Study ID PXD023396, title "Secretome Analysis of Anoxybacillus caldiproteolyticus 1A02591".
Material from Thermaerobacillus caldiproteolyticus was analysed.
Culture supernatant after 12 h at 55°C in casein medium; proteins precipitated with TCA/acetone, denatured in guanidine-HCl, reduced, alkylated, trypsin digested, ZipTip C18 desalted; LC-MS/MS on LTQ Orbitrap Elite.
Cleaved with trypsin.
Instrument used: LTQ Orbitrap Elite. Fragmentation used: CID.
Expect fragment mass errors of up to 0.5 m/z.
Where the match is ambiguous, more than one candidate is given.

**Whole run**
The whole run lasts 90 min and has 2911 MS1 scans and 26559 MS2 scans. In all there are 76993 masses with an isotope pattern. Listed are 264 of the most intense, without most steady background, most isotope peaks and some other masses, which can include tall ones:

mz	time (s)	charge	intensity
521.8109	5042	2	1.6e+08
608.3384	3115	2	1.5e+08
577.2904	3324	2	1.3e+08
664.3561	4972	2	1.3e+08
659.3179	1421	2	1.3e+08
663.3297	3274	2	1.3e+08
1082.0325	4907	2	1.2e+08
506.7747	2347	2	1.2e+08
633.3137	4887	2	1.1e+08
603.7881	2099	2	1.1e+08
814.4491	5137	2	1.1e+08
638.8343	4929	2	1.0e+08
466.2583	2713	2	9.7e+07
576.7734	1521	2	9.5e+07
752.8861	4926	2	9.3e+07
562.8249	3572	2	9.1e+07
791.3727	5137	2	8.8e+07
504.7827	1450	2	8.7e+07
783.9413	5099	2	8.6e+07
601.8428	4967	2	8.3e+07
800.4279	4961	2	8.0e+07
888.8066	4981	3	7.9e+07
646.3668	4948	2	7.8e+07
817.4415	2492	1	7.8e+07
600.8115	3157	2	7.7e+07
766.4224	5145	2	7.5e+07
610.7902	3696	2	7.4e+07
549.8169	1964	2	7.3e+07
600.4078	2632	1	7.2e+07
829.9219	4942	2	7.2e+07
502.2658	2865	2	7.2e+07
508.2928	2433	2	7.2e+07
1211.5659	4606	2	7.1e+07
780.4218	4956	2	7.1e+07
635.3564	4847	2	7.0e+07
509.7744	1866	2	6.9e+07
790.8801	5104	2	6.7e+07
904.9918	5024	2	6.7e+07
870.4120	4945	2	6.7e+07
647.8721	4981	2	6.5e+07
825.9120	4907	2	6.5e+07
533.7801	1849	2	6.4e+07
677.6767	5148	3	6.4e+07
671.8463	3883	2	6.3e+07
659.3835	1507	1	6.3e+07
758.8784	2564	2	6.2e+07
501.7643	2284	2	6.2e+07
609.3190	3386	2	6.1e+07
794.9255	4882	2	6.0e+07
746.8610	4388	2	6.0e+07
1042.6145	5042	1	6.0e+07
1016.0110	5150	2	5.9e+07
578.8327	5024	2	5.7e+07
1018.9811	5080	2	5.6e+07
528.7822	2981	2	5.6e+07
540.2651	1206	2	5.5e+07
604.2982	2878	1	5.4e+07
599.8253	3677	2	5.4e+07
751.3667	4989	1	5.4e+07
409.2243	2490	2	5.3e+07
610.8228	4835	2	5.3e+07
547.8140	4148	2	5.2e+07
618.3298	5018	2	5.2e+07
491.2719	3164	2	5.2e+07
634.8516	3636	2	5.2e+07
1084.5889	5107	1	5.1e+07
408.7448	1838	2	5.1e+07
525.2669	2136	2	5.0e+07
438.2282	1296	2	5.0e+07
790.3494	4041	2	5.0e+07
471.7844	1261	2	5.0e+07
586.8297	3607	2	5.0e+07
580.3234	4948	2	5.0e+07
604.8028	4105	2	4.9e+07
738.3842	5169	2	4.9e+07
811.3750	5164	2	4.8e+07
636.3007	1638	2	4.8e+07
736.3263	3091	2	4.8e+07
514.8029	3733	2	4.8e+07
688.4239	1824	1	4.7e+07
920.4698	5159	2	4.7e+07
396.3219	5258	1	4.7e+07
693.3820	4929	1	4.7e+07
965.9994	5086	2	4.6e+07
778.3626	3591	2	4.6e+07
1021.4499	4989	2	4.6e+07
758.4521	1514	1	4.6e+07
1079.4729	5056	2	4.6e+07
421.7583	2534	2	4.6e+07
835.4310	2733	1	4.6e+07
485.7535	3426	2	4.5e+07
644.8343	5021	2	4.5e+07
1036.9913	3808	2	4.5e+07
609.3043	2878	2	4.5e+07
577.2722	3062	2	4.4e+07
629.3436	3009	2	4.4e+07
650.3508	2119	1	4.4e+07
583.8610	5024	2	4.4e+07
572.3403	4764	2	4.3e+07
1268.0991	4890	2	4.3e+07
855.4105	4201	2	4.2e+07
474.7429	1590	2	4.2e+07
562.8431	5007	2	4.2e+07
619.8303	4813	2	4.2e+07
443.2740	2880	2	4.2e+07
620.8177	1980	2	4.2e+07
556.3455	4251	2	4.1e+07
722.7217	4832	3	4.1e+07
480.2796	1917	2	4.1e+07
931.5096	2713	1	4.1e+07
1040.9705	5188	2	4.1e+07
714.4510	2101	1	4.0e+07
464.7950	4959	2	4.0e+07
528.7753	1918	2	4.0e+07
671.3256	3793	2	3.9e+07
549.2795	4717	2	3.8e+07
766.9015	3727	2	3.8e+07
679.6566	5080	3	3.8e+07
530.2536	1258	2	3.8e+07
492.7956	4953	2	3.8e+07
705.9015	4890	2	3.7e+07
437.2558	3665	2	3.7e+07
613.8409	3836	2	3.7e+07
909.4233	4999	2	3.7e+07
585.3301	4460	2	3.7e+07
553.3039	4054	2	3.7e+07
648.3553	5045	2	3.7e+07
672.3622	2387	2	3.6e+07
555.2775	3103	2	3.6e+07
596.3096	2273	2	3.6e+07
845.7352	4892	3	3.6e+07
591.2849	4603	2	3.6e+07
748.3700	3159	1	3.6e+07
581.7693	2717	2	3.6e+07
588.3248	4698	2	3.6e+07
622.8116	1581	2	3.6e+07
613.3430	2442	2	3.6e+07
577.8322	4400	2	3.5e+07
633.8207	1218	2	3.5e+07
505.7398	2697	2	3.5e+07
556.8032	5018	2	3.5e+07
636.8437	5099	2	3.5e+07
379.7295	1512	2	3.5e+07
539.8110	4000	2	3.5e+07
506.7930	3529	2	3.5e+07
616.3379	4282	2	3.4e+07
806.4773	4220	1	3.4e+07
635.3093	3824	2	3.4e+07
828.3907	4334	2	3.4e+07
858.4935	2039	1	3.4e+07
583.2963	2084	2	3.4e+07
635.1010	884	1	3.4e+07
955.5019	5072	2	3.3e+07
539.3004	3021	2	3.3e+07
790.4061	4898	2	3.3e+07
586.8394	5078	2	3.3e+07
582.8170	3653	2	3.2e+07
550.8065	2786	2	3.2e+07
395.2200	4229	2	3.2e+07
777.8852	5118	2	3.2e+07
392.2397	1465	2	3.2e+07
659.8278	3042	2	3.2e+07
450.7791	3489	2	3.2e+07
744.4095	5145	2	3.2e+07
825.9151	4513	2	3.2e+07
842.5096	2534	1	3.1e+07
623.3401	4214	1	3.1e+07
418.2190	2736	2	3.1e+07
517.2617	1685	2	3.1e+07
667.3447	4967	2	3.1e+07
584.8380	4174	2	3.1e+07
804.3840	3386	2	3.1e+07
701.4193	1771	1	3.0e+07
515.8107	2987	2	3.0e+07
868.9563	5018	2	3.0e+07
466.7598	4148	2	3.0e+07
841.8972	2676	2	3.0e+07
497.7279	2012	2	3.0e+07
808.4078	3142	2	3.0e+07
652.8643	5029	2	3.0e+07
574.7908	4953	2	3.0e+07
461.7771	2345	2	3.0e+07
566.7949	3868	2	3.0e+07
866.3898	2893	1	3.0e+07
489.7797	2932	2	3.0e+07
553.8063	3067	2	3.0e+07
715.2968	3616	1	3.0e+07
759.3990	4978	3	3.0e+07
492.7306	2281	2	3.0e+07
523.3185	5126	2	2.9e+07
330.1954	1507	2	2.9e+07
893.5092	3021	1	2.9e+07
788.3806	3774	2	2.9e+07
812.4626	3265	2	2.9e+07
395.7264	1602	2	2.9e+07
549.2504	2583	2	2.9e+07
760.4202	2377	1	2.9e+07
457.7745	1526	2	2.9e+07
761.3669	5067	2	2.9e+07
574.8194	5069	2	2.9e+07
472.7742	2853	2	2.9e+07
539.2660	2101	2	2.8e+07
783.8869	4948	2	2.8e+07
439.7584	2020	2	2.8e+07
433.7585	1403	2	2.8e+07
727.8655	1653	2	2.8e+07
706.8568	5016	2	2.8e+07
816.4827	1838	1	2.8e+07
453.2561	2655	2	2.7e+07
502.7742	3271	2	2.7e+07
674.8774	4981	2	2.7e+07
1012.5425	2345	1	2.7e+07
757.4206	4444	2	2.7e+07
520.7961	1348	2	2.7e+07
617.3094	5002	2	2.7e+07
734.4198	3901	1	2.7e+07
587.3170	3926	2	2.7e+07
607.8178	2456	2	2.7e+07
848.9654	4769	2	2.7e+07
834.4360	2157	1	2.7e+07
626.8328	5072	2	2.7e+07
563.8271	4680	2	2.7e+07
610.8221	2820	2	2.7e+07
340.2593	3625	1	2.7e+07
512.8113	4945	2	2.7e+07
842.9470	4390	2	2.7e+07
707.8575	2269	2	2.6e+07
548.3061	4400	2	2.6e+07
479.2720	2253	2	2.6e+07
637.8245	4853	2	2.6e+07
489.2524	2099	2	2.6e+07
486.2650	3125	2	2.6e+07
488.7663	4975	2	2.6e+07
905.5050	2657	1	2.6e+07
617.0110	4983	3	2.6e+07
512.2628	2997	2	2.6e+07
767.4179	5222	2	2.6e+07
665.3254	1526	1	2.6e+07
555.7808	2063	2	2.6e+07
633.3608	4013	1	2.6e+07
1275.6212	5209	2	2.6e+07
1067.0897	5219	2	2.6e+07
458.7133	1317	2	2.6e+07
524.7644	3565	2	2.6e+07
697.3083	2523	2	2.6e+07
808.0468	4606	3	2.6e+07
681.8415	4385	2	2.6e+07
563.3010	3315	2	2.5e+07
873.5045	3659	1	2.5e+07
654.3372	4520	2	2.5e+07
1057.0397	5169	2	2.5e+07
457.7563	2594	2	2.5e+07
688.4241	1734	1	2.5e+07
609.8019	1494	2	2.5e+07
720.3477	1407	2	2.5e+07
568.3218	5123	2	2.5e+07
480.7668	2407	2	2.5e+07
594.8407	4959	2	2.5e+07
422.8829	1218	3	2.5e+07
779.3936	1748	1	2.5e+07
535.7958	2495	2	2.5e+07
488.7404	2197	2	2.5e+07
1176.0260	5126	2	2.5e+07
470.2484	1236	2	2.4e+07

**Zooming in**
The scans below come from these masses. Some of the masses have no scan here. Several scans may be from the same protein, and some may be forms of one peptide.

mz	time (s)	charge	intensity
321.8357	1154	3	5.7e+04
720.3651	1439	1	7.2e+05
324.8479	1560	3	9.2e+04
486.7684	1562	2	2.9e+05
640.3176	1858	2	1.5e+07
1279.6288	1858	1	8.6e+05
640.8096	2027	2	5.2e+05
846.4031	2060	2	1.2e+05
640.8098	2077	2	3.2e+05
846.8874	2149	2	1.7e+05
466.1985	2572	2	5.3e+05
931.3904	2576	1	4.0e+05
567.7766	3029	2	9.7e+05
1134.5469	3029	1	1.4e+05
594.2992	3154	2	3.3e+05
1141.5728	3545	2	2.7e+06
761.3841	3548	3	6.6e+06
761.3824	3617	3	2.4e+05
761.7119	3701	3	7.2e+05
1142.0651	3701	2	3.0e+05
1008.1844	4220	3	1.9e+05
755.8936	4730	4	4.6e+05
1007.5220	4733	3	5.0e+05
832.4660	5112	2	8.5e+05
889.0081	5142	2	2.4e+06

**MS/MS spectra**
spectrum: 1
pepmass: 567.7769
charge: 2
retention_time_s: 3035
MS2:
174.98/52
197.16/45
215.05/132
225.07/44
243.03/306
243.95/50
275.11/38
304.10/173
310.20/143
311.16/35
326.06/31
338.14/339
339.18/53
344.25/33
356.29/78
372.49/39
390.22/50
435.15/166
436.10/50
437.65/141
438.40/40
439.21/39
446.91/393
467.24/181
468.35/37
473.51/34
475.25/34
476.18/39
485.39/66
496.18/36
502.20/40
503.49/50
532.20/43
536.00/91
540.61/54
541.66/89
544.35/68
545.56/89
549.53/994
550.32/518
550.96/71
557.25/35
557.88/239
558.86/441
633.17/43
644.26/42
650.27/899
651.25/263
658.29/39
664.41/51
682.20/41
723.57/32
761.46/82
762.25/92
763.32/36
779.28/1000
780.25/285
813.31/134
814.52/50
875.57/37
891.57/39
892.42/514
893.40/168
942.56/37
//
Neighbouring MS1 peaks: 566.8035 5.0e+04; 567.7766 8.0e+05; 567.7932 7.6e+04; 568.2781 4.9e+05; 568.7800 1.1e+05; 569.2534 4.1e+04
What each peak is:
y1	174.98
a2	215.05
b2-H2O	225.07
b2	243.03
y4 2+	275.11
y2	304.10
b3-H2O	338.14
b3	356.29
y6 2+	390.22
y3	435.15
y3 M+1	436.10
y7-H2O 2+	437.65
y7 2+	446.91
b4-H2O	467.24
b4-H2O M+1	468.35
y4-NH3	532.20
prec-H2O 2+	558.86
y5-NH3	633.17
y5	650.27
y5 M+1	651.25
b6-H2O	682.20
y6-NH3	762.25
y6-NH3 M+1	763.32
y6	779.28
y6 M+1	780.25
b7-H2O	813.31
y7	892.42
y7 M+1	893.40
Ranked matches:
1. ELIETNMER (confidence 0.99)
Protein: Putative tRNA (cytidine(34)-2'-O)-methyltransferase (HNR31_001429, A0A7W0BY73, Thermaerobacillus caldiproteolyticus)

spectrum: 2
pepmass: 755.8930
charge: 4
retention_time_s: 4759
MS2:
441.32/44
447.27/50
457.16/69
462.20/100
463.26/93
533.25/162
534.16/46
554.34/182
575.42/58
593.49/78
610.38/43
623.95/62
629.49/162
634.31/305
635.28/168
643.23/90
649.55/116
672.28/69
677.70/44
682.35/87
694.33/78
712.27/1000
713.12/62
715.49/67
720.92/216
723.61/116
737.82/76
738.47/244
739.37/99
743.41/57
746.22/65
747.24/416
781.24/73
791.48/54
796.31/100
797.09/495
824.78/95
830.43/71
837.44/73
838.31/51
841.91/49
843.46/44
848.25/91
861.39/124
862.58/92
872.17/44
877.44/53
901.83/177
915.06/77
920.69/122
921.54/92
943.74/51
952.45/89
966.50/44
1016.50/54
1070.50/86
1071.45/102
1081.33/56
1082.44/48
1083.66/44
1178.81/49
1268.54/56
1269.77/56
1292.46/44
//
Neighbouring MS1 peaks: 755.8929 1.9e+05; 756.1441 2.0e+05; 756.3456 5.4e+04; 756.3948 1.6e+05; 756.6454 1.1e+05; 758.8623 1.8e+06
What each peak is:
y4	462.20
y5	533.25
y5 M+1	534.16
y6	634.31
y6 M+1	635.28
b20 3+	720.92
y20 3+ or b13 2+	723.61
y7	747.24
b15 2+	837.44
y8-H2O	843.46
y8	861.39
y17 2+ or b17 2+	901.83
b26 3+	920.69
y18 2+ or b18 2+	952.45
b20-H2O 2+	1071.45
Ranked matches:
1. LGAVQNRLEHTINNLGATQENLTAAESR (confidence 0.99)
Protein: Flagellin (HNR31_001396, A0A7W0BXJ9, Thermaerobacillus caldiproteolyticus)

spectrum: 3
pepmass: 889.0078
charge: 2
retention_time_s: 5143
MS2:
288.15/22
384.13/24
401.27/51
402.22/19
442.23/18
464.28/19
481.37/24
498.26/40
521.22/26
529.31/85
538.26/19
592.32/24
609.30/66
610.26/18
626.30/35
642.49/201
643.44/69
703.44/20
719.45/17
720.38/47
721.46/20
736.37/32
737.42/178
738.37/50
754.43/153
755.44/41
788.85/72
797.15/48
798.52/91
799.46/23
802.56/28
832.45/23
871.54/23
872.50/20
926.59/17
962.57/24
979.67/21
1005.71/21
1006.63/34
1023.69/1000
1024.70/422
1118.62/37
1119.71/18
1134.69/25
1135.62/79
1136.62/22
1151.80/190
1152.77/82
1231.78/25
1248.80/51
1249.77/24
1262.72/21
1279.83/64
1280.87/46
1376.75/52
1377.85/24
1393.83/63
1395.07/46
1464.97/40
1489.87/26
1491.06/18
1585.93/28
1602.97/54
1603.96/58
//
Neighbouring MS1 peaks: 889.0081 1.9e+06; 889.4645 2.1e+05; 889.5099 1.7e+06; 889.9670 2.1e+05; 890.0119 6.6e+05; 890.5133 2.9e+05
What each peak is:
y2	288.15
y3	401.27
y3 M+1	402.22
b5-NH3	481.37
b5	498.26
y4	529.31
b6-NH3	609.30
b6-NH3 M+1	610.26
b6	626.30
y5	642.49
y5 M+1	643.44
b7-H2O	736.37
b7-NH3	737.42
b7-NH3 M+1	738.37
b7	754.43
b7 M+1	755.44
y14 2+	797.15
y7	798.52
y7 M+1	799.46
y15 2+	832.45
y8	926.59
b9-NH3	962.57
b9	979.67
y9-H2O	1005.71
y9-NH3	1006.63
y9	1023.69
y9 M+1	1024.70
b11-NH3	1118.62
b11-NH3 M+1	1119.71
y10-NH3	1134.69
b11	1135.62
b11 M+1	1136.62
y10	1151.80
y10 M+1	1152.77
b12-NH3	1231.78
b12	1248.80
b12 M+1	1249.77
y11-NH3	1262.72
y11	1279.83
y11 M+1	1280.87
b13	1376.75
b13 M+1	1377.85
y12	1393.83
y13	1464.97
b14	1489.87
b14 M+1	1491.06
b15-NH3	1585.93
b15	1602.97
b15 M+1	1603.96
Ranked matches:
1. LAQANQQPQGVLQLLR (confidence 0.99)
Protein: Flagellin (HNR31_001396, A0A7W0BXJ9, Thermaerobacillus caldiproteolyticus)

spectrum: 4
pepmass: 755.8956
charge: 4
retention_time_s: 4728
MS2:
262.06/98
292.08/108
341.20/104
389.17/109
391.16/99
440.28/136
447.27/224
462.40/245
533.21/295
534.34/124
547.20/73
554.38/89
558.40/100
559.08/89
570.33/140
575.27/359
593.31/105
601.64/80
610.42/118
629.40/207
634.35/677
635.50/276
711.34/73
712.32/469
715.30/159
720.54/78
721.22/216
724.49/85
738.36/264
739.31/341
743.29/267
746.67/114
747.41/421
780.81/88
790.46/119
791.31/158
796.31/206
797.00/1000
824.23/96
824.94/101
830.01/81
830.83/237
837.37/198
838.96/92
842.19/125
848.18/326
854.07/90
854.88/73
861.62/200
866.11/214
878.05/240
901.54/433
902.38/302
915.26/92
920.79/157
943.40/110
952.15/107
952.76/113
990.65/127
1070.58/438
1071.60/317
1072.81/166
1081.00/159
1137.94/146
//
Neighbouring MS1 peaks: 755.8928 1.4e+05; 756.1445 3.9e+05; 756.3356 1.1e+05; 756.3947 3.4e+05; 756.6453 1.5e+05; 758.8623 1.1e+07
Same precursor as scan 2. Recurring here: scan 2's b15 2+, y4, y5, y6, y7 and y8.
What each peak is:
y2	262.06
b4	341.20
y3	391.16
y4	462.40
y5	533.21
y5 M+1	534.34
b11 2+ or y11 2+	610.42
y6	634.35
y6 M+1	635.50
a7	711.34
b7	739.31
y7	747.41
b14 2+	780.81
b15 2+	837.37
b24 3+	854.07
y8	861.62
b16 2+	866.11
y17 2+ or b17 2+	901.54
y18 2+ or b18 2+	952.15
y9	990.65
b20 2+	1081.00
b21 2+	1137.94
Ranked matches:
1. LGAVQNRLEHTINNLGATQENLTAAESR (confidence 0.99)
Protein: Flagellin (HNR31_001396, A0A7W0BXJ9, Thermaerobacillus caldiproteolyticus)

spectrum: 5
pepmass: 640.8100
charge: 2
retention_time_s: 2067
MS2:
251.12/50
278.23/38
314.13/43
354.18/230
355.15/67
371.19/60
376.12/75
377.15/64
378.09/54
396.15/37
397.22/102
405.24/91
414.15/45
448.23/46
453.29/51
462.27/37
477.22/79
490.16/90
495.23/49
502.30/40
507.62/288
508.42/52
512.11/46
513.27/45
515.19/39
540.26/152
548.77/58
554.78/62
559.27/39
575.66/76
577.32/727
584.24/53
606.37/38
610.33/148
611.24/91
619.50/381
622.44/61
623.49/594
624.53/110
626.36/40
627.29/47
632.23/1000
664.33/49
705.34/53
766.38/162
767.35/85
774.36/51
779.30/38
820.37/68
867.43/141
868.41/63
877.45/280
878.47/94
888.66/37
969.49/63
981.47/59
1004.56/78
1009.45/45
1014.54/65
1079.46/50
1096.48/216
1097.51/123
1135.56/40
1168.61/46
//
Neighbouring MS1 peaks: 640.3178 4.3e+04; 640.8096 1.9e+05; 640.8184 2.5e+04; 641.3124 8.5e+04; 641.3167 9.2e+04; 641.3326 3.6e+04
What each peak is:
y3	376.12
b4-H2O	396.15
b4-NH3	397.22
b4	414.15
y4	490.16
b5	515.19
y9 2+	548.77
y10 2+	584.24
b6-H2O	626.36
b6-NH3	627.29
prec-H2O 2+	632.23
y6	766.38
y6 M+1	767.35
b7-NH3	774.36
y7	867.43
y7 M+1	868.41
a8	877.45
y8	981.47
y9-NH3	1079.46
y9	1096.48
y9 M+1	1097.51
Ranked matches:
1. IAN(+0.98)NTEFNTQK (confidence 0.85)
2. IANN(+0.98)TEFNTQK (confidence 0.10)
Localization is not certain.
Protein: Flagellin (HNR31_001396, A0A7W0BXJ9, Thermaerobacillus caldiproteolyticus)

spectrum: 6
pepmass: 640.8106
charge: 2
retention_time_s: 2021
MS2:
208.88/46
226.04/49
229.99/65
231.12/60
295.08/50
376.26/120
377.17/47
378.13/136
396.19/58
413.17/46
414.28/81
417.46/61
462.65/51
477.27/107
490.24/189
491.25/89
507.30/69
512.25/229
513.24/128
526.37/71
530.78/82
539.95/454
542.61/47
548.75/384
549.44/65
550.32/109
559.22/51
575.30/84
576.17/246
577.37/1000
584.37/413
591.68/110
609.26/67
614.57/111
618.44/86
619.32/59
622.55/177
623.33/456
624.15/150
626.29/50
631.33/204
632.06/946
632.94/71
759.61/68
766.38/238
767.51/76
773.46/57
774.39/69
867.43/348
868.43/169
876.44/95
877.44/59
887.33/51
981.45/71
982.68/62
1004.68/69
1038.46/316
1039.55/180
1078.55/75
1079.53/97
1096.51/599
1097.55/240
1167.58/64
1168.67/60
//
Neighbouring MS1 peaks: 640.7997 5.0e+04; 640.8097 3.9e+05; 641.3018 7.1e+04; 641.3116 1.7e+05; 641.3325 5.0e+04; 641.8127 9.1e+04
Same precursor as scan 5. The peaks in common include scan 5's y3, y4, y6, y7, y8, y9, y9 2+ and y10 2+.
What each peak is:
y3	376.26
b4-H2O	396.19
b4	414.28
y4	490.24
y9-H2O 2+	539.95
y9 2+	548.75
y10-H2O 2+	575.30
y10 2+	584.37
b6-H2O	626.29
prec-H2O 2+	632.06
y6	766.38
y6 M+1	767.51
b7-H2O	773.46
b7-NH3	774.39
y7	867.43
y7 M+1	868.43
b8-H2O	887.33
y8	981.45
y9-H2O	1078.55
y9-NH3	1079.53
y9	1096.51
y9 M+1	1097.55
y10	1167.58
Ranked matches:
1. IAN(+0.98)NTEFNTQK (confidence 0.80)
2. IANN(+0.98)TEFNTQK (confidence 0.20)
Localization is not certain.
Protein: Flagellin (HNR31_001396, A0A7W0BXJ9, Thermaerobacillus caldiproteolyticus)

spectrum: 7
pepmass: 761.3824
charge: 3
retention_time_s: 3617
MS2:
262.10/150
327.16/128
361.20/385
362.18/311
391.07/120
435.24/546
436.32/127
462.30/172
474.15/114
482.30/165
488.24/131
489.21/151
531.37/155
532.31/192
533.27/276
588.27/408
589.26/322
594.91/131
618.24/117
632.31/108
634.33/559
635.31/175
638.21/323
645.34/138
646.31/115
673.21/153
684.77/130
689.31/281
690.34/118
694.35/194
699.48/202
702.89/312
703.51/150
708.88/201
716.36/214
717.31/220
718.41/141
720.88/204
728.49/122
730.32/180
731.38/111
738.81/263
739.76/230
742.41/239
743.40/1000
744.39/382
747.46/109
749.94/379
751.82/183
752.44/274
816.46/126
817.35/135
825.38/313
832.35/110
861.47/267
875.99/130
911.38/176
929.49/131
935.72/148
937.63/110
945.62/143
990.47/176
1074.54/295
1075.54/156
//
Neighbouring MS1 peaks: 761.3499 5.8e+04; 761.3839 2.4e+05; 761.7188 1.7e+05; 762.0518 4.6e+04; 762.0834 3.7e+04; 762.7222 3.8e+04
Compared with scan 2, the neutral mass is about 738.42 Da lighter. Recurring here: that scan's y4, y5, y6, y7 and y8.
What each peak is:
y2	262.10
y3	391.07
y4	462.30
b10 2+	532.31
y5	533.27
y6	634.33
y6 M+1	635.31
y7	747.46
b15 2+	825.38
y8	861.47
y9	990.47
Ranked matches:
1. LEHTINNLGATQENLTAAESR (confidence 0.99)
Protein: Flagellin (HNR31_001396, A0A7W0BXJ9, Thermaerobacillus caldiproteolyticus)

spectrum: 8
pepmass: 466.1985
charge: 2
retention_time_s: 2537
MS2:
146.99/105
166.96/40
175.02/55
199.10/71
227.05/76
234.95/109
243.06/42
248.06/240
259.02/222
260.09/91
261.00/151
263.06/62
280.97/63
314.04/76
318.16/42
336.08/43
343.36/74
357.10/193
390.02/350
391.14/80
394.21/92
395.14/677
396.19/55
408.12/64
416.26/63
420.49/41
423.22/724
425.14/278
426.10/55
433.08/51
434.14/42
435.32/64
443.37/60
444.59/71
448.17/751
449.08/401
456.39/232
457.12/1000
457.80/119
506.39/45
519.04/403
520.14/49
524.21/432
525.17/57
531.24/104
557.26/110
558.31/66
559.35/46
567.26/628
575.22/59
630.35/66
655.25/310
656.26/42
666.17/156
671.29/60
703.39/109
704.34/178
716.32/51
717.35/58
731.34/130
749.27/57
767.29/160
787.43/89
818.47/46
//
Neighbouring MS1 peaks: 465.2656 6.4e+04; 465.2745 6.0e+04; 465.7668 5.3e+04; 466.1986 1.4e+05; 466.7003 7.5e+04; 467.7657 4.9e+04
What each peak is:
y1	146.99
b2-H2O	243.06
y2	248.06
b2	261.00
y5 2+	336.08
b3-H2O	390.02
b3-H2O M+1	391.14
y3	395.14
y3 M+1	396.19
b3	408.12
prec-H2O 2+	457.12
b4-H2O	519.04
b4-H2O M+1	520.14
y4	524.21
y4 M+1	525.17
b5-H2O	666.17
y5	671.29
b6-H2O	767.29
Ranked matches:
1. EMM(+15.99)EFTK (confidence 0.65)
2. EM(+15.99)MEFTK (confidence 0.30)
Localization is not certain.
Protein: Flagellin (HNR31_001396, A0A7W0BXJ9, Thermaerobacillus caldiproteolyticus)

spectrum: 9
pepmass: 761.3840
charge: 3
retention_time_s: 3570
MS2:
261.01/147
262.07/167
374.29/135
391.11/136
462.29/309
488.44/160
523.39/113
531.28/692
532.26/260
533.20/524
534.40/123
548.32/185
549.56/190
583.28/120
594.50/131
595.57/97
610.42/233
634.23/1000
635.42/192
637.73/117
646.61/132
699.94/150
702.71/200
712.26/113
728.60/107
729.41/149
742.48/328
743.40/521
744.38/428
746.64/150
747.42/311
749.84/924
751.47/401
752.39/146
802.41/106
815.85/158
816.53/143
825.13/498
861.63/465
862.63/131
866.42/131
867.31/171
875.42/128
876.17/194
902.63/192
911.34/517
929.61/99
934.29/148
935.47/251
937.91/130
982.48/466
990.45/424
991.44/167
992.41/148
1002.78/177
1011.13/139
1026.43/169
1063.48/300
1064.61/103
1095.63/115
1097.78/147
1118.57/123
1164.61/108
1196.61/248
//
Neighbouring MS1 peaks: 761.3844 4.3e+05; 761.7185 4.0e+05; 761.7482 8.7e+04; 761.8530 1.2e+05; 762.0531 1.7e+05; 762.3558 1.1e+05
The same precursor as scan 7. Recurring here: scan 7's b15 2+, y2, y3, y4, y5, y6, y7 and y9.
What each peak is:
y2	262.07
y3	391.11
y4	462.29
b10-H2O 2+	523.39
y5	533.20
b11 2+	583.28
y11 2+	610.42
y6	634.23
y6 M+1	635.42
y7-H2O	729.41
y7	747.42
b15-H2O 2+	815.85
b15 2+	825.13
b16-H2O 2+	866.42
b16 2+	875.42
b17 2+	911.34
b8	935.47
y9	990.45
y9 M+1	991.44
b19 2+	1011.13
b10	1063.48
b10 M+1	1064.61
y10	1118.57
b11	1164.61
Ranked matches:
1. LEHTINNLGATQENLTAAESR (confidence 0.99)
Protein: Flagellin (HNR31_001396, A0A7W0BXJ9, Thermaerobacillus caldiproteolyticus)

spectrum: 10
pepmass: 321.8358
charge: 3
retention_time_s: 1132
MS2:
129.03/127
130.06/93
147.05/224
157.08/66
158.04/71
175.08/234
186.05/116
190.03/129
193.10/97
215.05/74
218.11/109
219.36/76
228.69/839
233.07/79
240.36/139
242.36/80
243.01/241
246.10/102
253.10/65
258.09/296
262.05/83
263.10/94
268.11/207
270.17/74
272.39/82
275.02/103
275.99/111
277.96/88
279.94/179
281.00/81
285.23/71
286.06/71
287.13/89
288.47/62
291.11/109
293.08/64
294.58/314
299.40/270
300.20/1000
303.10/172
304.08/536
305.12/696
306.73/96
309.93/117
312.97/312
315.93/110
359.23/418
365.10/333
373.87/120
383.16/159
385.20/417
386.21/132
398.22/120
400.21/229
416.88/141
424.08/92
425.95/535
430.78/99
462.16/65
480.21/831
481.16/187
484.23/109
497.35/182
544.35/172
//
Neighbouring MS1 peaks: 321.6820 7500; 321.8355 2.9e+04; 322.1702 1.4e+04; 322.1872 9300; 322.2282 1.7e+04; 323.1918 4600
What each peak is:
y1	147.05
y2	218.11
b2-NH3	253.10
b2	270.17
b5 2+	300.20
y3	365.10
b6 2+	373.87
b3	385.20
b3 M+1	386.21
y7 2+	425.95
y4-H2O	462.16
y4	480.21
y4 M+1	481.16
b4	484.23
Ranked matches:
1. IRDVDM(+15.99)AK (confidence 0.99)
Protein: Flagellin (HNR31_001396, A0A7W0BXJ9, Thermaerobacillus caldiproteolyticus)

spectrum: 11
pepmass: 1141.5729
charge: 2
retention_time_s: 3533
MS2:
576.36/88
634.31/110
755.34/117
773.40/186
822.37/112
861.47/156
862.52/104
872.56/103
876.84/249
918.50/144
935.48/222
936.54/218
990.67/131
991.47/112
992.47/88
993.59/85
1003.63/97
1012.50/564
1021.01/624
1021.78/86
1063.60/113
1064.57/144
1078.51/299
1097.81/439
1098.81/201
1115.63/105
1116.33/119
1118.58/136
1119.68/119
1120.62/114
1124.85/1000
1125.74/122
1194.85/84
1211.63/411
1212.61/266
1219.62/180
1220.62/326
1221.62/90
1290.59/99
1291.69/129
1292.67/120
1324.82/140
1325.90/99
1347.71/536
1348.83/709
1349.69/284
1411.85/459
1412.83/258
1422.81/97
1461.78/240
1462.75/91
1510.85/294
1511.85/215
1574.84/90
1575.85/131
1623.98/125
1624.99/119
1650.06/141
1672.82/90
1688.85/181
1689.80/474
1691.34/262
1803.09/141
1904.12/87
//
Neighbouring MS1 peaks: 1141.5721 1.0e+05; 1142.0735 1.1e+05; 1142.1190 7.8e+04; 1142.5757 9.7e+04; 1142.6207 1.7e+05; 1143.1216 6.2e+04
Same neutral mass as scan 9, at another charge. The peaks in common include scan 9's b8, b10, y6, y9 and y10.
What each peak is:
b5-H2O	576.36
y6	634.31
b7	822.37
y8	861.47
y8 M+1	862.52
b8-NH3	918.50
b8	935.48
y9	990.67
b10	1063.60
y10	1118.58
y10 M+1	1119.68
y11	1219.62
y12	1290.59
y13	1347.71
y15	1574.84
y16	1688.85
Ranked matches:
1. LEHTINNLGATQENLTAAESR (confidence 0.90)
Protein: Flagellin (HNR31_001396, A0A7W0BXJ9, Thermaerobacillus caldiproteolyticus)

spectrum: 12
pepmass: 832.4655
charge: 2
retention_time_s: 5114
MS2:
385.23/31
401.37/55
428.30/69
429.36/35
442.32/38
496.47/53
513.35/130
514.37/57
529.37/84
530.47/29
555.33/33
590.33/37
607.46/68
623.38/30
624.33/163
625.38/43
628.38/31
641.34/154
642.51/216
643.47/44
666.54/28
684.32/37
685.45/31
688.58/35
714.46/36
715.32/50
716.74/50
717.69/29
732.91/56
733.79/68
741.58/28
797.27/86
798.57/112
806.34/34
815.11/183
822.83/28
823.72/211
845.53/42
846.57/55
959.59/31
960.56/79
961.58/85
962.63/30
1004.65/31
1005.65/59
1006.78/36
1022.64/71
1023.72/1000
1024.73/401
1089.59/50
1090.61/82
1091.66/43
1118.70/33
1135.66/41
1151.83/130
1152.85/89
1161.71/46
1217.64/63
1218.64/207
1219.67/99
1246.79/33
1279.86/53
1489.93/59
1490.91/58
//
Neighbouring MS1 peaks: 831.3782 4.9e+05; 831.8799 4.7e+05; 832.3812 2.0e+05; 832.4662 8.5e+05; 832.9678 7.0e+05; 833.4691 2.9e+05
Relative to scan 3, this peptide measures about 113.08 Da lighter. Recurring here: scan 3's y3, y4, y5, y7, y9, y10, y11 and y14 2+. Moved by the same mass: that scan's b5 to 385.23 (b4 here), b6 to 513.35 (b5 here), b7 to 641.34 (b6 here), b11 to 1022.64 (b10 here), b12 to 1135.66 (b11 here).
What each peak is:
b4	385.23
y3	401.37
b5	513.35
b5 M+1	514.37
y4	529.37
y4 M+1	530.47
b6-H2O	623.38
b6-NH3	624.33
b6-NH3 M+1	625.38
b6	641.34
y5	642.51
y5 M+1	643.47
y6	741.58
y14 2+	797.27
y7	798.57
prec-H2O 2+	823.72
b10-H2O	1004.65
b10	1022.64
y9	1023.72
y9 M+1	1024.73
b11-NH3	1118.70
b11	1135.66
y10	1151.83
y10 M+1	1152.85
b12-NH3	1246.79
y11	1279.86
b14	1489.93
b14 M+1	1490.91
Ranked matches:
1. AQANQQPQGVLQLLR (confidence 0.99)
Protein: Flagellin (HNR31_001396, A0A7W0BXJ9, Thermaerobacillus caldiproteolyticus)

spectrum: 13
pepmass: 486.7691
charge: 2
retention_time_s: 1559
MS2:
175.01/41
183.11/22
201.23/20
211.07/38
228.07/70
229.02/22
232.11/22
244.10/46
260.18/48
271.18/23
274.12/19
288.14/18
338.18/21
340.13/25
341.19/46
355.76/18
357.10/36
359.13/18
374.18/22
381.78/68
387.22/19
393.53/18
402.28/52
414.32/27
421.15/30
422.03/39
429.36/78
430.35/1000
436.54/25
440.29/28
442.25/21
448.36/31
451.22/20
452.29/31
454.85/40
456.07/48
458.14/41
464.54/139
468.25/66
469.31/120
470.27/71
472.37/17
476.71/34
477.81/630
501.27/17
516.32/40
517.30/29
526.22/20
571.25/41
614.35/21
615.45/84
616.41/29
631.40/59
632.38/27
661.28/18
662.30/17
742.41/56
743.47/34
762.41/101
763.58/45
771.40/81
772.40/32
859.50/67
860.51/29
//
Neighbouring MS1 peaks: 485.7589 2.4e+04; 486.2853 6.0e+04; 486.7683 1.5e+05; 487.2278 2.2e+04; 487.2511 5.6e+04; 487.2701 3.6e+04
What each peak is:
a2	183.11
b2	211.07
y3	402.28
y7 2+	430.35
prec-H2O 2+	477.81
b5	571.25
y5-NH3	614.35
y5	631.40
y5 M+1	632.38
y6	762.41
y6 M+1	763.58
y7	859.50
y7 M+1	860.51
Ranked matches:
1. IPMNDKVR (confidence 0.98)
Protein: Putative tRNA (cytidine(34)-2'-O)-methyltransferase (HNR31_001429, A0A7W0BY73, Thermaerobacillus caldiproteolyticus)

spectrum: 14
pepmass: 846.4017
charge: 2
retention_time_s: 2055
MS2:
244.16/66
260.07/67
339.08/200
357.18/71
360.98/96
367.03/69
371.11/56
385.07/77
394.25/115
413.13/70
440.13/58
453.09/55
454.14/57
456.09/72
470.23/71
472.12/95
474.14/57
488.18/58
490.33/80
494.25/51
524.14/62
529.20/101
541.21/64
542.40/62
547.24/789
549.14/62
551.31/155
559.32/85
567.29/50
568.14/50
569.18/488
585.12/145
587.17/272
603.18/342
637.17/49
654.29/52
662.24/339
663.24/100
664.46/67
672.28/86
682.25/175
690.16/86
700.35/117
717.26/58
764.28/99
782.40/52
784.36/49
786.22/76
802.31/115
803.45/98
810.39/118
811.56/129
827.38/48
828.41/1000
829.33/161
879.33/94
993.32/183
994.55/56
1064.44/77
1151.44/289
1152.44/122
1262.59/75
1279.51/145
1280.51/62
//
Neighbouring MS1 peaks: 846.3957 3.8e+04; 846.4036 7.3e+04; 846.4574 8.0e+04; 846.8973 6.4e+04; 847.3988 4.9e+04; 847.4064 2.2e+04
What each peak is:
y3	360.98
b4	413.13
y8 2+	440.13
y9-H2O 2+	488.18
b5	541.21
y5	549.14
y6	663.24
b7-NH3	682.25
y7	764.28
y8	879.33
y9	993.32
y10	1064.44
y11	1151.44
y11 M+1	1152.44
y12	1279.51
y12 M+1	1280.51
Ranked matches:
1. ELAVQSANDTNTSADR (confidence 0.90)
Protein: Flagellin (HNR31_001396, A0A7W0BXJ9, Thermaerobacillus caldiproteolyticus)

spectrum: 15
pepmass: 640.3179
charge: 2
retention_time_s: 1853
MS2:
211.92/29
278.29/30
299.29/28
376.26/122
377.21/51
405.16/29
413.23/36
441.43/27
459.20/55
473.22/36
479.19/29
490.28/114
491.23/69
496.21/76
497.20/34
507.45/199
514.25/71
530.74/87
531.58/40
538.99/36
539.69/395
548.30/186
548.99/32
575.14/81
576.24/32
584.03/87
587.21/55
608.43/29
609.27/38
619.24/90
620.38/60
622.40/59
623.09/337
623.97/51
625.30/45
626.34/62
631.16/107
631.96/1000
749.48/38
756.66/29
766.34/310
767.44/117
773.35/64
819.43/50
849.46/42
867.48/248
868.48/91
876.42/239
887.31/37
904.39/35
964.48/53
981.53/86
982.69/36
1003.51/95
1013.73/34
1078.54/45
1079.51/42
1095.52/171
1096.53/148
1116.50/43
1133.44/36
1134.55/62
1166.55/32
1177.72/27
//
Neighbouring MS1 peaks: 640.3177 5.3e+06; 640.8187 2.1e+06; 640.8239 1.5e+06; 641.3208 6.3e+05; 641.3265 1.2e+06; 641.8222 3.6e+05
Compared with scan 5, the neutral mass is about 0.98 Da lighter. The peaks in common include scan 5's y3, y4, y6, y7, y8, y9 2+ and y10 2+.
What each peak is:
b3	299.29
y3	376.26
b4	413.23
y4-NH3	473.22
y4	490.28
b5-H2O	496.21
b5	514.25
y9 2+	548.30
y10 2+	584.03
y5-H2O	619.24
b6-H2O	625.30
b6-NH3	626.34
prec-H2O 2+	631.16
y6	766.34
y6 M+1	767.44
b7-NH3	773.35
y7-H2O	849.46
y7	867.48
y7 M+1	868.48
a8	876.42
b8-NH3	887.31
b8	904.39
y8-NH3	964.48
y8	981.53
y8 M+1	982.69
y9-NH3	1078.54
y9	1095.52
y9 M+1	1096.53
b10-NH3	1116.50
b10	1133.44
y10	1166.55
Ranked matches:
1. IANNTEFNTQK (confidence 0.99)
Protein: Flagellin (HNR31_001396, A0A7W0BXJ9, Thermaerobacillus caldiproteolyticus)

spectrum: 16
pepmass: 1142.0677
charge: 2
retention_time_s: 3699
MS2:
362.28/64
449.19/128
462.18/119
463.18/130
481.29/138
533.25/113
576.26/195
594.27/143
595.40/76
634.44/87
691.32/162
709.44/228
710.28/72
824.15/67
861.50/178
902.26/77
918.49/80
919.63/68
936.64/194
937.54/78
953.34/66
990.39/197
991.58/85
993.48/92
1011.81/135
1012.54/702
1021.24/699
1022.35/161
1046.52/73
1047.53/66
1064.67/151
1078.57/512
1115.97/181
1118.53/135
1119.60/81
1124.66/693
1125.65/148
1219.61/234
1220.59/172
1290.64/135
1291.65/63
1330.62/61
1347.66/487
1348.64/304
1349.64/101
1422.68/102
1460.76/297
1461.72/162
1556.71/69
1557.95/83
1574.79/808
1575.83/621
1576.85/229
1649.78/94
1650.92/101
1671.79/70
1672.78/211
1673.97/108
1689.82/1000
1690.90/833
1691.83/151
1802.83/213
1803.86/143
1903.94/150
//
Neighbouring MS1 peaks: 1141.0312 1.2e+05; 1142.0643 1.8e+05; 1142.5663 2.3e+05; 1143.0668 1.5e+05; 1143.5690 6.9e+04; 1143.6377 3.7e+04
Relative to scan 11, the neutral mass is about 0.99 Da heavier. Recurring here: that scan's y6, y8, y9, y10, y11, y12, y13 and y15.
What each peak is:
b3-H2O	362.28
y4	462.18
b4-H2O	463.18
b4	481.29
y5	533.25
b5-H2O	576.26
b5	594.27
y6	634.44
b6-H2O	691.32
b6	709.44
b6 M+1	710.28
y8	861.50
y17 2+	902.26
b8-H2O	918.49
b8	936.64
b8 M+1	937.54
y9	990.39
y9 M+1	991.58
b9	993.48
y19 2+	1021.24
b10-H2O	1046.52
b10	1064.67
y10	1118.53
y10 M+1	1119.60
y11	1219.61
y11 M+1	1220.59
y12	1290.64
y12 M+1	1291.65
y13-NH3	1330.62
y13	1347.66
y13 M+1	1348.64
b13	1422.68
y14	1460.76
y14 M+1	1461.72
y15-H2O	1556.71
y15	1574.79
y15 M+1	1575.83
b15	1649.78
b15 M+1	1650.92
y16-H2O	1671.79
y16-NH3	1672.78
y16-NH3 M+1	1673.97
y16	1689.82
y16 M+1	1690.90
y17	1802.83
y18	1903.94
Ranked matches:
1. LEHTIN(+0.98)NLGATQENLTAAESR (confidence 0.95)
Protein: Flagellin (HNR31_001396, A0A7W0BXJ9, Thermaerobacillus caldiproteolyticus)

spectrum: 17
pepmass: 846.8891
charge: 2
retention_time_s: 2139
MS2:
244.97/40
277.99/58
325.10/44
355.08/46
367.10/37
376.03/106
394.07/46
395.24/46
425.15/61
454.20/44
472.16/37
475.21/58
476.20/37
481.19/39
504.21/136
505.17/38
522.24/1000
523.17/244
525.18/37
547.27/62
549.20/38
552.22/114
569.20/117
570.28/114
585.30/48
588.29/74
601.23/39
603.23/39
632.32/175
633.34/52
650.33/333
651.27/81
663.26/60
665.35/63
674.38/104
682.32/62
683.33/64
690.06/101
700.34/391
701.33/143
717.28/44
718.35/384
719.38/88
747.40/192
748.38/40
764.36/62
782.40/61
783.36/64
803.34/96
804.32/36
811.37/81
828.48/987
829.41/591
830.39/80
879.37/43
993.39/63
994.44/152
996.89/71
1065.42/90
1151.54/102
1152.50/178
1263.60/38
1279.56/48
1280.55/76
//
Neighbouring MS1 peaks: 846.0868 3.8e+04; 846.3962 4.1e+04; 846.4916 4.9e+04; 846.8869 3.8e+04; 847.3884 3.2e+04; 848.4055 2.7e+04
Against scan 14, this peptide measures about 0.97 Da heavier. The peaks in common include that scan's y5, y6, y7 and y8.
What each peak is:
y5	549.20
y6	663.26
b7-NH3	682.32
y7-NH3	747.40
y7-NH3 M+1	748.38
y7	764.36
y15 2+	782.40
y8	879.37
y9	994.44
y10	1065.42
y11	1152.50
y12-NH3	1263.60
y12	1280.55
Ranked matches:
1. ELAVQSAN(+0.98)DTNTSADR (confidence 0.98)
Protein: Flagellin (HNR31_001396, A0A7W0BXJ9, Thermaerobacillus caldiproteolyticus)

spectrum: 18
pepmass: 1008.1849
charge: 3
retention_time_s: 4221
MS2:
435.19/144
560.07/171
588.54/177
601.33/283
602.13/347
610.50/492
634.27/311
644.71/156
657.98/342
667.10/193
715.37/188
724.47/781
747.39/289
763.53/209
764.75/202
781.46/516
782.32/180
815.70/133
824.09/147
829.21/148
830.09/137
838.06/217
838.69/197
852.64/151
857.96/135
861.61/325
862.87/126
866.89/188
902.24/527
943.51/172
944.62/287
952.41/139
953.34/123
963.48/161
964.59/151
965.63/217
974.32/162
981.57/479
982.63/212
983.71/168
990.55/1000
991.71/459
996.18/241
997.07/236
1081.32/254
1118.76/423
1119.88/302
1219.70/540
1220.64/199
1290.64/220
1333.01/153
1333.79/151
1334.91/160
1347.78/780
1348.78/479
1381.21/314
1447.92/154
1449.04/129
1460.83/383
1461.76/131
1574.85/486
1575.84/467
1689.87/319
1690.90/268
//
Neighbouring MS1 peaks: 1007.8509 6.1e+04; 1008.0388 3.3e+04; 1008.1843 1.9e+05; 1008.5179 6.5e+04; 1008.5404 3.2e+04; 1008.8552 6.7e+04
What each peak is:
y10 2+	560.07
y11 2+	610.50
y6	634.27
b13 2+	724.47
y7	747.39
b14 2+	781.46
b15-H2O 2+	829.21
b15 2+	838.06
y8	861.61
b16 2+	866.89
b17 2+	902.24
y18 2+ or b18 2+	952.41
b9-NH3	965.63
y9	990.55
y9 M+1	991.71
b20 2+	1081.32
y10	1118.76
y10 M+1	1119.88
y11	1219.70
y12	1290.64
y13	1347.78
y13 M+1	1348.78
b13	1447.92
b13 M+1	1449.04
y14	1460.83
y14 M+1	1461.76
y15	1574.85
y15 M+1	1575.84
Ranked matches:
1. LGAVQN(+0.98)RLEHTINNLGATQENLTAAESR with an M+1 precursor (confidence 0.45)
2. LGAVQNRLEHTIN(+0.98)NLGATQENLTAAESR with an M+1 precursor (confidence 0.25)
3. LGAVQ(+0.98)NRLEHTINNLGATQENLTAAESR with an M+1 precursor (confidence 0.15)
Protein: Flagellin (HNR31_001396, A0A7W0BXJ9, Thermaerobacillus caldiproteolyticus)

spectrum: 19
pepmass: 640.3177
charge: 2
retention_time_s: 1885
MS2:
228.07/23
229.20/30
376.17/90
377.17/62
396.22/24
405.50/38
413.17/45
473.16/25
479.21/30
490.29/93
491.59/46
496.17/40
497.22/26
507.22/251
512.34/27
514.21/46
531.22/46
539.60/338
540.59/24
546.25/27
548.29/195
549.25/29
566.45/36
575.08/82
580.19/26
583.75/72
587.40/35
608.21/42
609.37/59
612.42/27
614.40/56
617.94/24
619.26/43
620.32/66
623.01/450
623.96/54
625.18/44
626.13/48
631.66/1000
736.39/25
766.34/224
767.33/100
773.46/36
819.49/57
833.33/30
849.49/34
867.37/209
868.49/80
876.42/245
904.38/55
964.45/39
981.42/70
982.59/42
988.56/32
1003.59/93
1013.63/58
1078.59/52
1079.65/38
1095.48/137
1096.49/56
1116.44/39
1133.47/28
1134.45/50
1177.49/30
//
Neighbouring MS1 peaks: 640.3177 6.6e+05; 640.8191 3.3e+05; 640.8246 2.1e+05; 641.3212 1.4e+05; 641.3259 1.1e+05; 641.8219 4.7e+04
The same precursor as scan 15. Recurring here: that scan's y3, y4, y6, y7, y8, y9, y9 2+ and y10 2+.
What each peak is:
y3	376.17
b4-NH3	396.22
b4	413.17
y4-NH3	473.16
y4	490.29
b5-H2O	496.17
b5	514.21
y9 2+	548.29
y10 2+	583.75
y5-H2O	619.26
y5-NH3	620.32
prec-H2O 2+	631.66
y6	766.34
y6 M+1	767.33
y7	867.37
y7 M+1	868.49
a8	876.42
b8	904.38
y8-NH3	964.45
y8	981.42
y8 M+1	982.59
y9	1095.48
y9 M+1	1096.49
b10-NH3	1116.44
b10	1133.47
Ranked matches:
1. IANNTEFNTQK (confidence 0.99)
Protein: Flagellin (HNR31_001396, A0A7W0BXJ9, Thermaerobacillus caldiproteolyticus)

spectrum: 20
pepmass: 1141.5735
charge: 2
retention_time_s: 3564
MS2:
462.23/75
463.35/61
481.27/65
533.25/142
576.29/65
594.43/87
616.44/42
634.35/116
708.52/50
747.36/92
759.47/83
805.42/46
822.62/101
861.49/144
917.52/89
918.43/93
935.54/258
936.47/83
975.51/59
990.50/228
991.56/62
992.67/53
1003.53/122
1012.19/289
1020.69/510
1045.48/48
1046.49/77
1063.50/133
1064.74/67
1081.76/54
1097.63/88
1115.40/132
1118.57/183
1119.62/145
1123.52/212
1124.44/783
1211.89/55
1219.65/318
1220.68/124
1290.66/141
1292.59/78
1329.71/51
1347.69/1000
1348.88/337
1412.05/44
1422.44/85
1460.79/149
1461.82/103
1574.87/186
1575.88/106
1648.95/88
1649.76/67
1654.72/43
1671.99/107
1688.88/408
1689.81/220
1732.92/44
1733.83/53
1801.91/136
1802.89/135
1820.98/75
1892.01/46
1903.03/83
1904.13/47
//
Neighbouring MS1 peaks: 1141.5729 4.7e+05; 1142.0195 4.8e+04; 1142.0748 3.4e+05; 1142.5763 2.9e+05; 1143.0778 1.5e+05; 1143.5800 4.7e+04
Same precursor as scan 11. Shared peaks include that scan's y8, y9, y10, y11, y12, y13, y15 and y16.
What each peak is:
y4	462.23
b4	481.27
y5	533.25
b5-H2O	576.29
b5	594.43
y6-H2O	616.44
y6	634.35
b6	708.52
y7	747.36
b7-NH3	805.42
b7	822.62
y8	861.49
b8-H2O	917.52
b8-NH3	918.43
b8	935.54
b8 M+1	936.47
b9-NH3	975.51
y9	990.50
y9 M+1	991.56
y19 2+	1020.69
b10-H2O	1045.48
b10-NH3	1046.49
b10	1063.50
y10	1118.57
y10 M+1	1119.62
y11	1219.65
y11 M+1	1220.68
y12	1290.66
b12	1292.59
y13-H2O	1329.71
y13	1347.69
y13 M+1	1348.88
y14	1460.79
y14 M+1	1461.82
y15	1574.87
y15 M+1	1575.88
b15	1648.95
b15 M+1	1649.76
y16	1688.88
y16 M+1	1689.81
b16-NH3	1732.92
b16-NH3 M+1	1733.83
y17	1801.91
y17 M+1	1802.89
b17	1820.98
b18	1892.01
y18	1903.03
y18 M+1	1904.13
Ranked matches:
1. LEHTINNLGATQENLTAAESR (confidence 0.99)
Protein: Flagellin (HNR31_001396, A0A7W0BXJ9, Thermaerobacillus caldiproteolyticus)

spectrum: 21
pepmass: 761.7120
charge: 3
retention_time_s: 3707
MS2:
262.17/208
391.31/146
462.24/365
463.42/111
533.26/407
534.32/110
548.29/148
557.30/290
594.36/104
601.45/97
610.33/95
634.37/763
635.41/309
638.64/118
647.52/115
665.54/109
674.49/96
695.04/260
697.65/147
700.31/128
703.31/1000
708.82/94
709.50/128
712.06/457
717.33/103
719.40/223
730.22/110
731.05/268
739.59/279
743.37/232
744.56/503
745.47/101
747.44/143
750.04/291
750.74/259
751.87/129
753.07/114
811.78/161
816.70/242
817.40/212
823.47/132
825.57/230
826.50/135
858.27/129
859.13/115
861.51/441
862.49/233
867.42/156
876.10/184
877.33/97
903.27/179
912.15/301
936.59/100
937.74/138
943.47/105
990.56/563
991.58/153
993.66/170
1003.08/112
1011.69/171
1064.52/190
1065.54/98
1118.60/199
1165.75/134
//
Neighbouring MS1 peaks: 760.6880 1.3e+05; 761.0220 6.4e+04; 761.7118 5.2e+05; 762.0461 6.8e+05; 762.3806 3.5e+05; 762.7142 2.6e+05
Same neutral mass as scan 16, at another charge and at about the same time. The peaks in common include scan 16's b9, b10, y4, y5, y6, y8, y9 and y10.
What each peak is:
y2	262.17
y3	391.31
y4	462.24
y4 M+1	463.42
y5	533.26
y5 M+1	534.32
b5	594.36
y11 2+	610.33
y6	634.37
y6 M+1	635.41
b12 2+	647.52
y13 2+	674.49
b6	709.50
b13 2+	712.06
y14 2+	731.05
y7	747.44
b7	823.47
b15 2+	825.57
y8	861.51
y8 M+1	862.49
b16 2+	876.10
b8	936.59
y9	990.56
y9 M+1	991.58
b9	993.66
b19 2+	1011.69
b10	1064.52
b10 M+1	1065.54
y10	1118.60
b11	1165.75
Ranked matches:
1. LEHTIN(+0.98)NLGATQENLTAAESR (confidence 0.60)
2. LEHTINN(+0.98)LGATQENLTAAESR (confidence 0.40)
Localization is not certain.
Protein: Flagellin (HNR31_001396, A0A7W0BXJ9, Thermaerobacillus caldiproteolyticus)

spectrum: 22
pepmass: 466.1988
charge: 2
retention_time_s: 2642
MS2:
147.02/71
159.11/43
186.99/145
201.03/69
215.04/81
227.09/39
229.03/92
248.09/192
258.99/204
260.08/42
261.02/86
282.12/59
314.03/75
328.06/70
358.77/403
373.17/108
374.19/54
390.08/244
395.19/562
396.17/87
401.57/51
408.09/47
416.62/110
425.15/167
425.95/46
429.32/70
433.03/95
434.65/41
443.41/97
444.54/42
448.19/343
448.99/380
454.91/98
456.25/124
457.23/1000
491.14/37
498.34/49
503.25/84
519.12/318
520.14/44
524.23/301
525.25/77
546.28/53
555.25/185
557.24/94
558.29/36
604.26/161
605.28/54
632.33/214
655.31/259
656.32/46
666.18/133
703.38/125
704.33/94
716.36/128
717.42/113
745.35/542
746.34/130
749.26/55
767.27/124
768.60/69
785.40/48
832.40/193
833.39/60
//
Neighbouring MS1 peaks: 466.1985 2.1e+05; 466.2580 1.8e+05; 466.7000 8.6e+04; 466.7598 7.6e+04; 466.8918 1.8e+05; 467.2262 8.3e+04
What each peak is:
y1	147.02
y2	248.09
b2-H2O	258.99
b3-H2O	390.08
y3	395.19
y3 M+1	396.17
b3	408.09
prec-H2O 2+	457.23
b4-H2O	519.12
b4-H2O M+1	520.14
y4	524.23
y4 M+1	525.25
y5	655.31
y5 M+1	656.32
b5-H2O	666.18
b6-H2O	767.27
Ranked matches:
1. EM(+15.99)MEFTK (confidence 0.99)
Protein: Flagellin (HNR31_001396, A0A7W0BXJ9, Thermaerobacillus caldiproteolyticus)

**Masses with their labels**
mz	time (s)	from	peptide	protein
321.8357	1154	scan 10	IRDVDM(+15.99)AK	Flagellin (A0A7W0BXJ9)
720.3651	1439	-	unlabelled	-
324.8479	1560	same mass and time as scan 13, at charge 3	IPMNDKVR	Putative tRNA (cytidine(34)-2'-O)-methyltransferase (A0A7W0BY73)
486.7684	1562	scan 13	IPMNDKVR	Putative tRNA (cytidine(34)-2'-O)-methyltransferase (A0A7W0BY73)
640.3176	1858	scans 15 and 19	IANNTEFNTQK	Flagellin (A0A7W0BXJ9)
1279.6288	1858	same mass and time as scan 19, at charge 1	IANNTEFNTQK	Flagellin (A0A7W0BXJ9)
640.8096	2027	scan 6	IAN(+0.98)NTEFNTQK (site uncertain)	Flagellin (A0A7W0BXJ9)
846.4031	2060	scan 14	ELAVQSANDTNTSADR	Flagellin (A0A7W0BXJ9)
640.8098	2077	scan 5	IAN(+0.98)NTEFNTQK (site uncertain)	Flagellin (A0A7W0BXJ9)
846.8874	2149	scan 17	ELAVQSAN(+0.98)DTNTSADR	Flagellin (A0A7W0BXJ9)
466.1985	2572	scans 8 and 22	EM(+15.99)MEFTK	Flagellin (A0A7W0BXJ9)
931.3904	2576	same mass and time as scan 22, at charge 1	EM(+15.99)MEFTK	Flagellin (A0A7W0BXJ9)
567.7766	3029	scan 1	ELIETNMER	Putative tRNA (cytidine(34)-2'-O)-methyltransferase (A0A7W0BY73)
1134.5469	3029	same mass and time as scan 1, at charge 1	ELIETNMER	Putative tRNA (cytidine(34)-2'-O)-methyltransferase (A0A7W0BY73)
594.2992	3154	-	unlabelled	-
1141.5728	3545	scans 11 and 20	LEHTINNLGATQENLTAAESR	Flagellin (A0A7W0BXJ9)
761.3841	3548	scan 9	LEHTINNLGATQENLTAAESR	Flagellin (A0A7W0BXJ9)
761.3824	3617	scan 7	LEHTINNLGATQENLTAAESR	Flagellin (A0A7W0BXJ9)
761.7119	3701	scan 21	LEHTIN(+0.98)NLGATQENLTAAESR (site uncertain)	Flagellin (A0A7W0BXJ9)
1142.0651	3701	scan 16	LEHTIN(+0.98)NLGATQENLTAAESR	Flagellin (A0A7W0BXJ9)
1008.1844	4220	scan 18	LGAVQN(+0.98)RLEHTINNLGATQENLTAAESR with an M+1 precursor (uncertain)	Flagellin (A0A7W0BXJ9)
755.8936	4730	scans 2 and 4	LGAVQNRLEHTINNLGATQENLTAAESR	Flagellin (A0A7W0BXJ9)
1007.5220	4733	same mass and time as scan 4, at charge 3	LGAVQNRLEHTINNLGATQENLTAAESR	Flagellin (A0A7W0BXJ9)
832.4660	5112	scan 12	AQANQQPQGVLQLLR	Flagellin (A0A7W0BXJ9)
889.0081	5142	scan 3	LAQANQQPQGVLQLLR	Flagellin (A0A7W0BXJ9)

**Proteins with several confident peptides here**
- Scans 1 and 13: 2 peptides of Putative tRNA (cytidine(34)-2'-O)-methyltransferase (HNR31_001429, A0A7W0BY73, Thermaerobacillus caldiproteolyticus). These scans cover residues 113-121 and 125-132 of its 157 residues.
- Scans 2, 3, 4, 5, 6, 7, 8, 9, 10, 11, 12, 14, 15, 16, 17, 18, 19, 20, 21 and 22: 8 peptides of Flagellin (HNR31_001396, A0A7W0BXJ9, Thermaerobacillus caldiproteolyticus). These scans cover residues 92-107, 124-134, 201-243 and 255-270 of its 270 residues.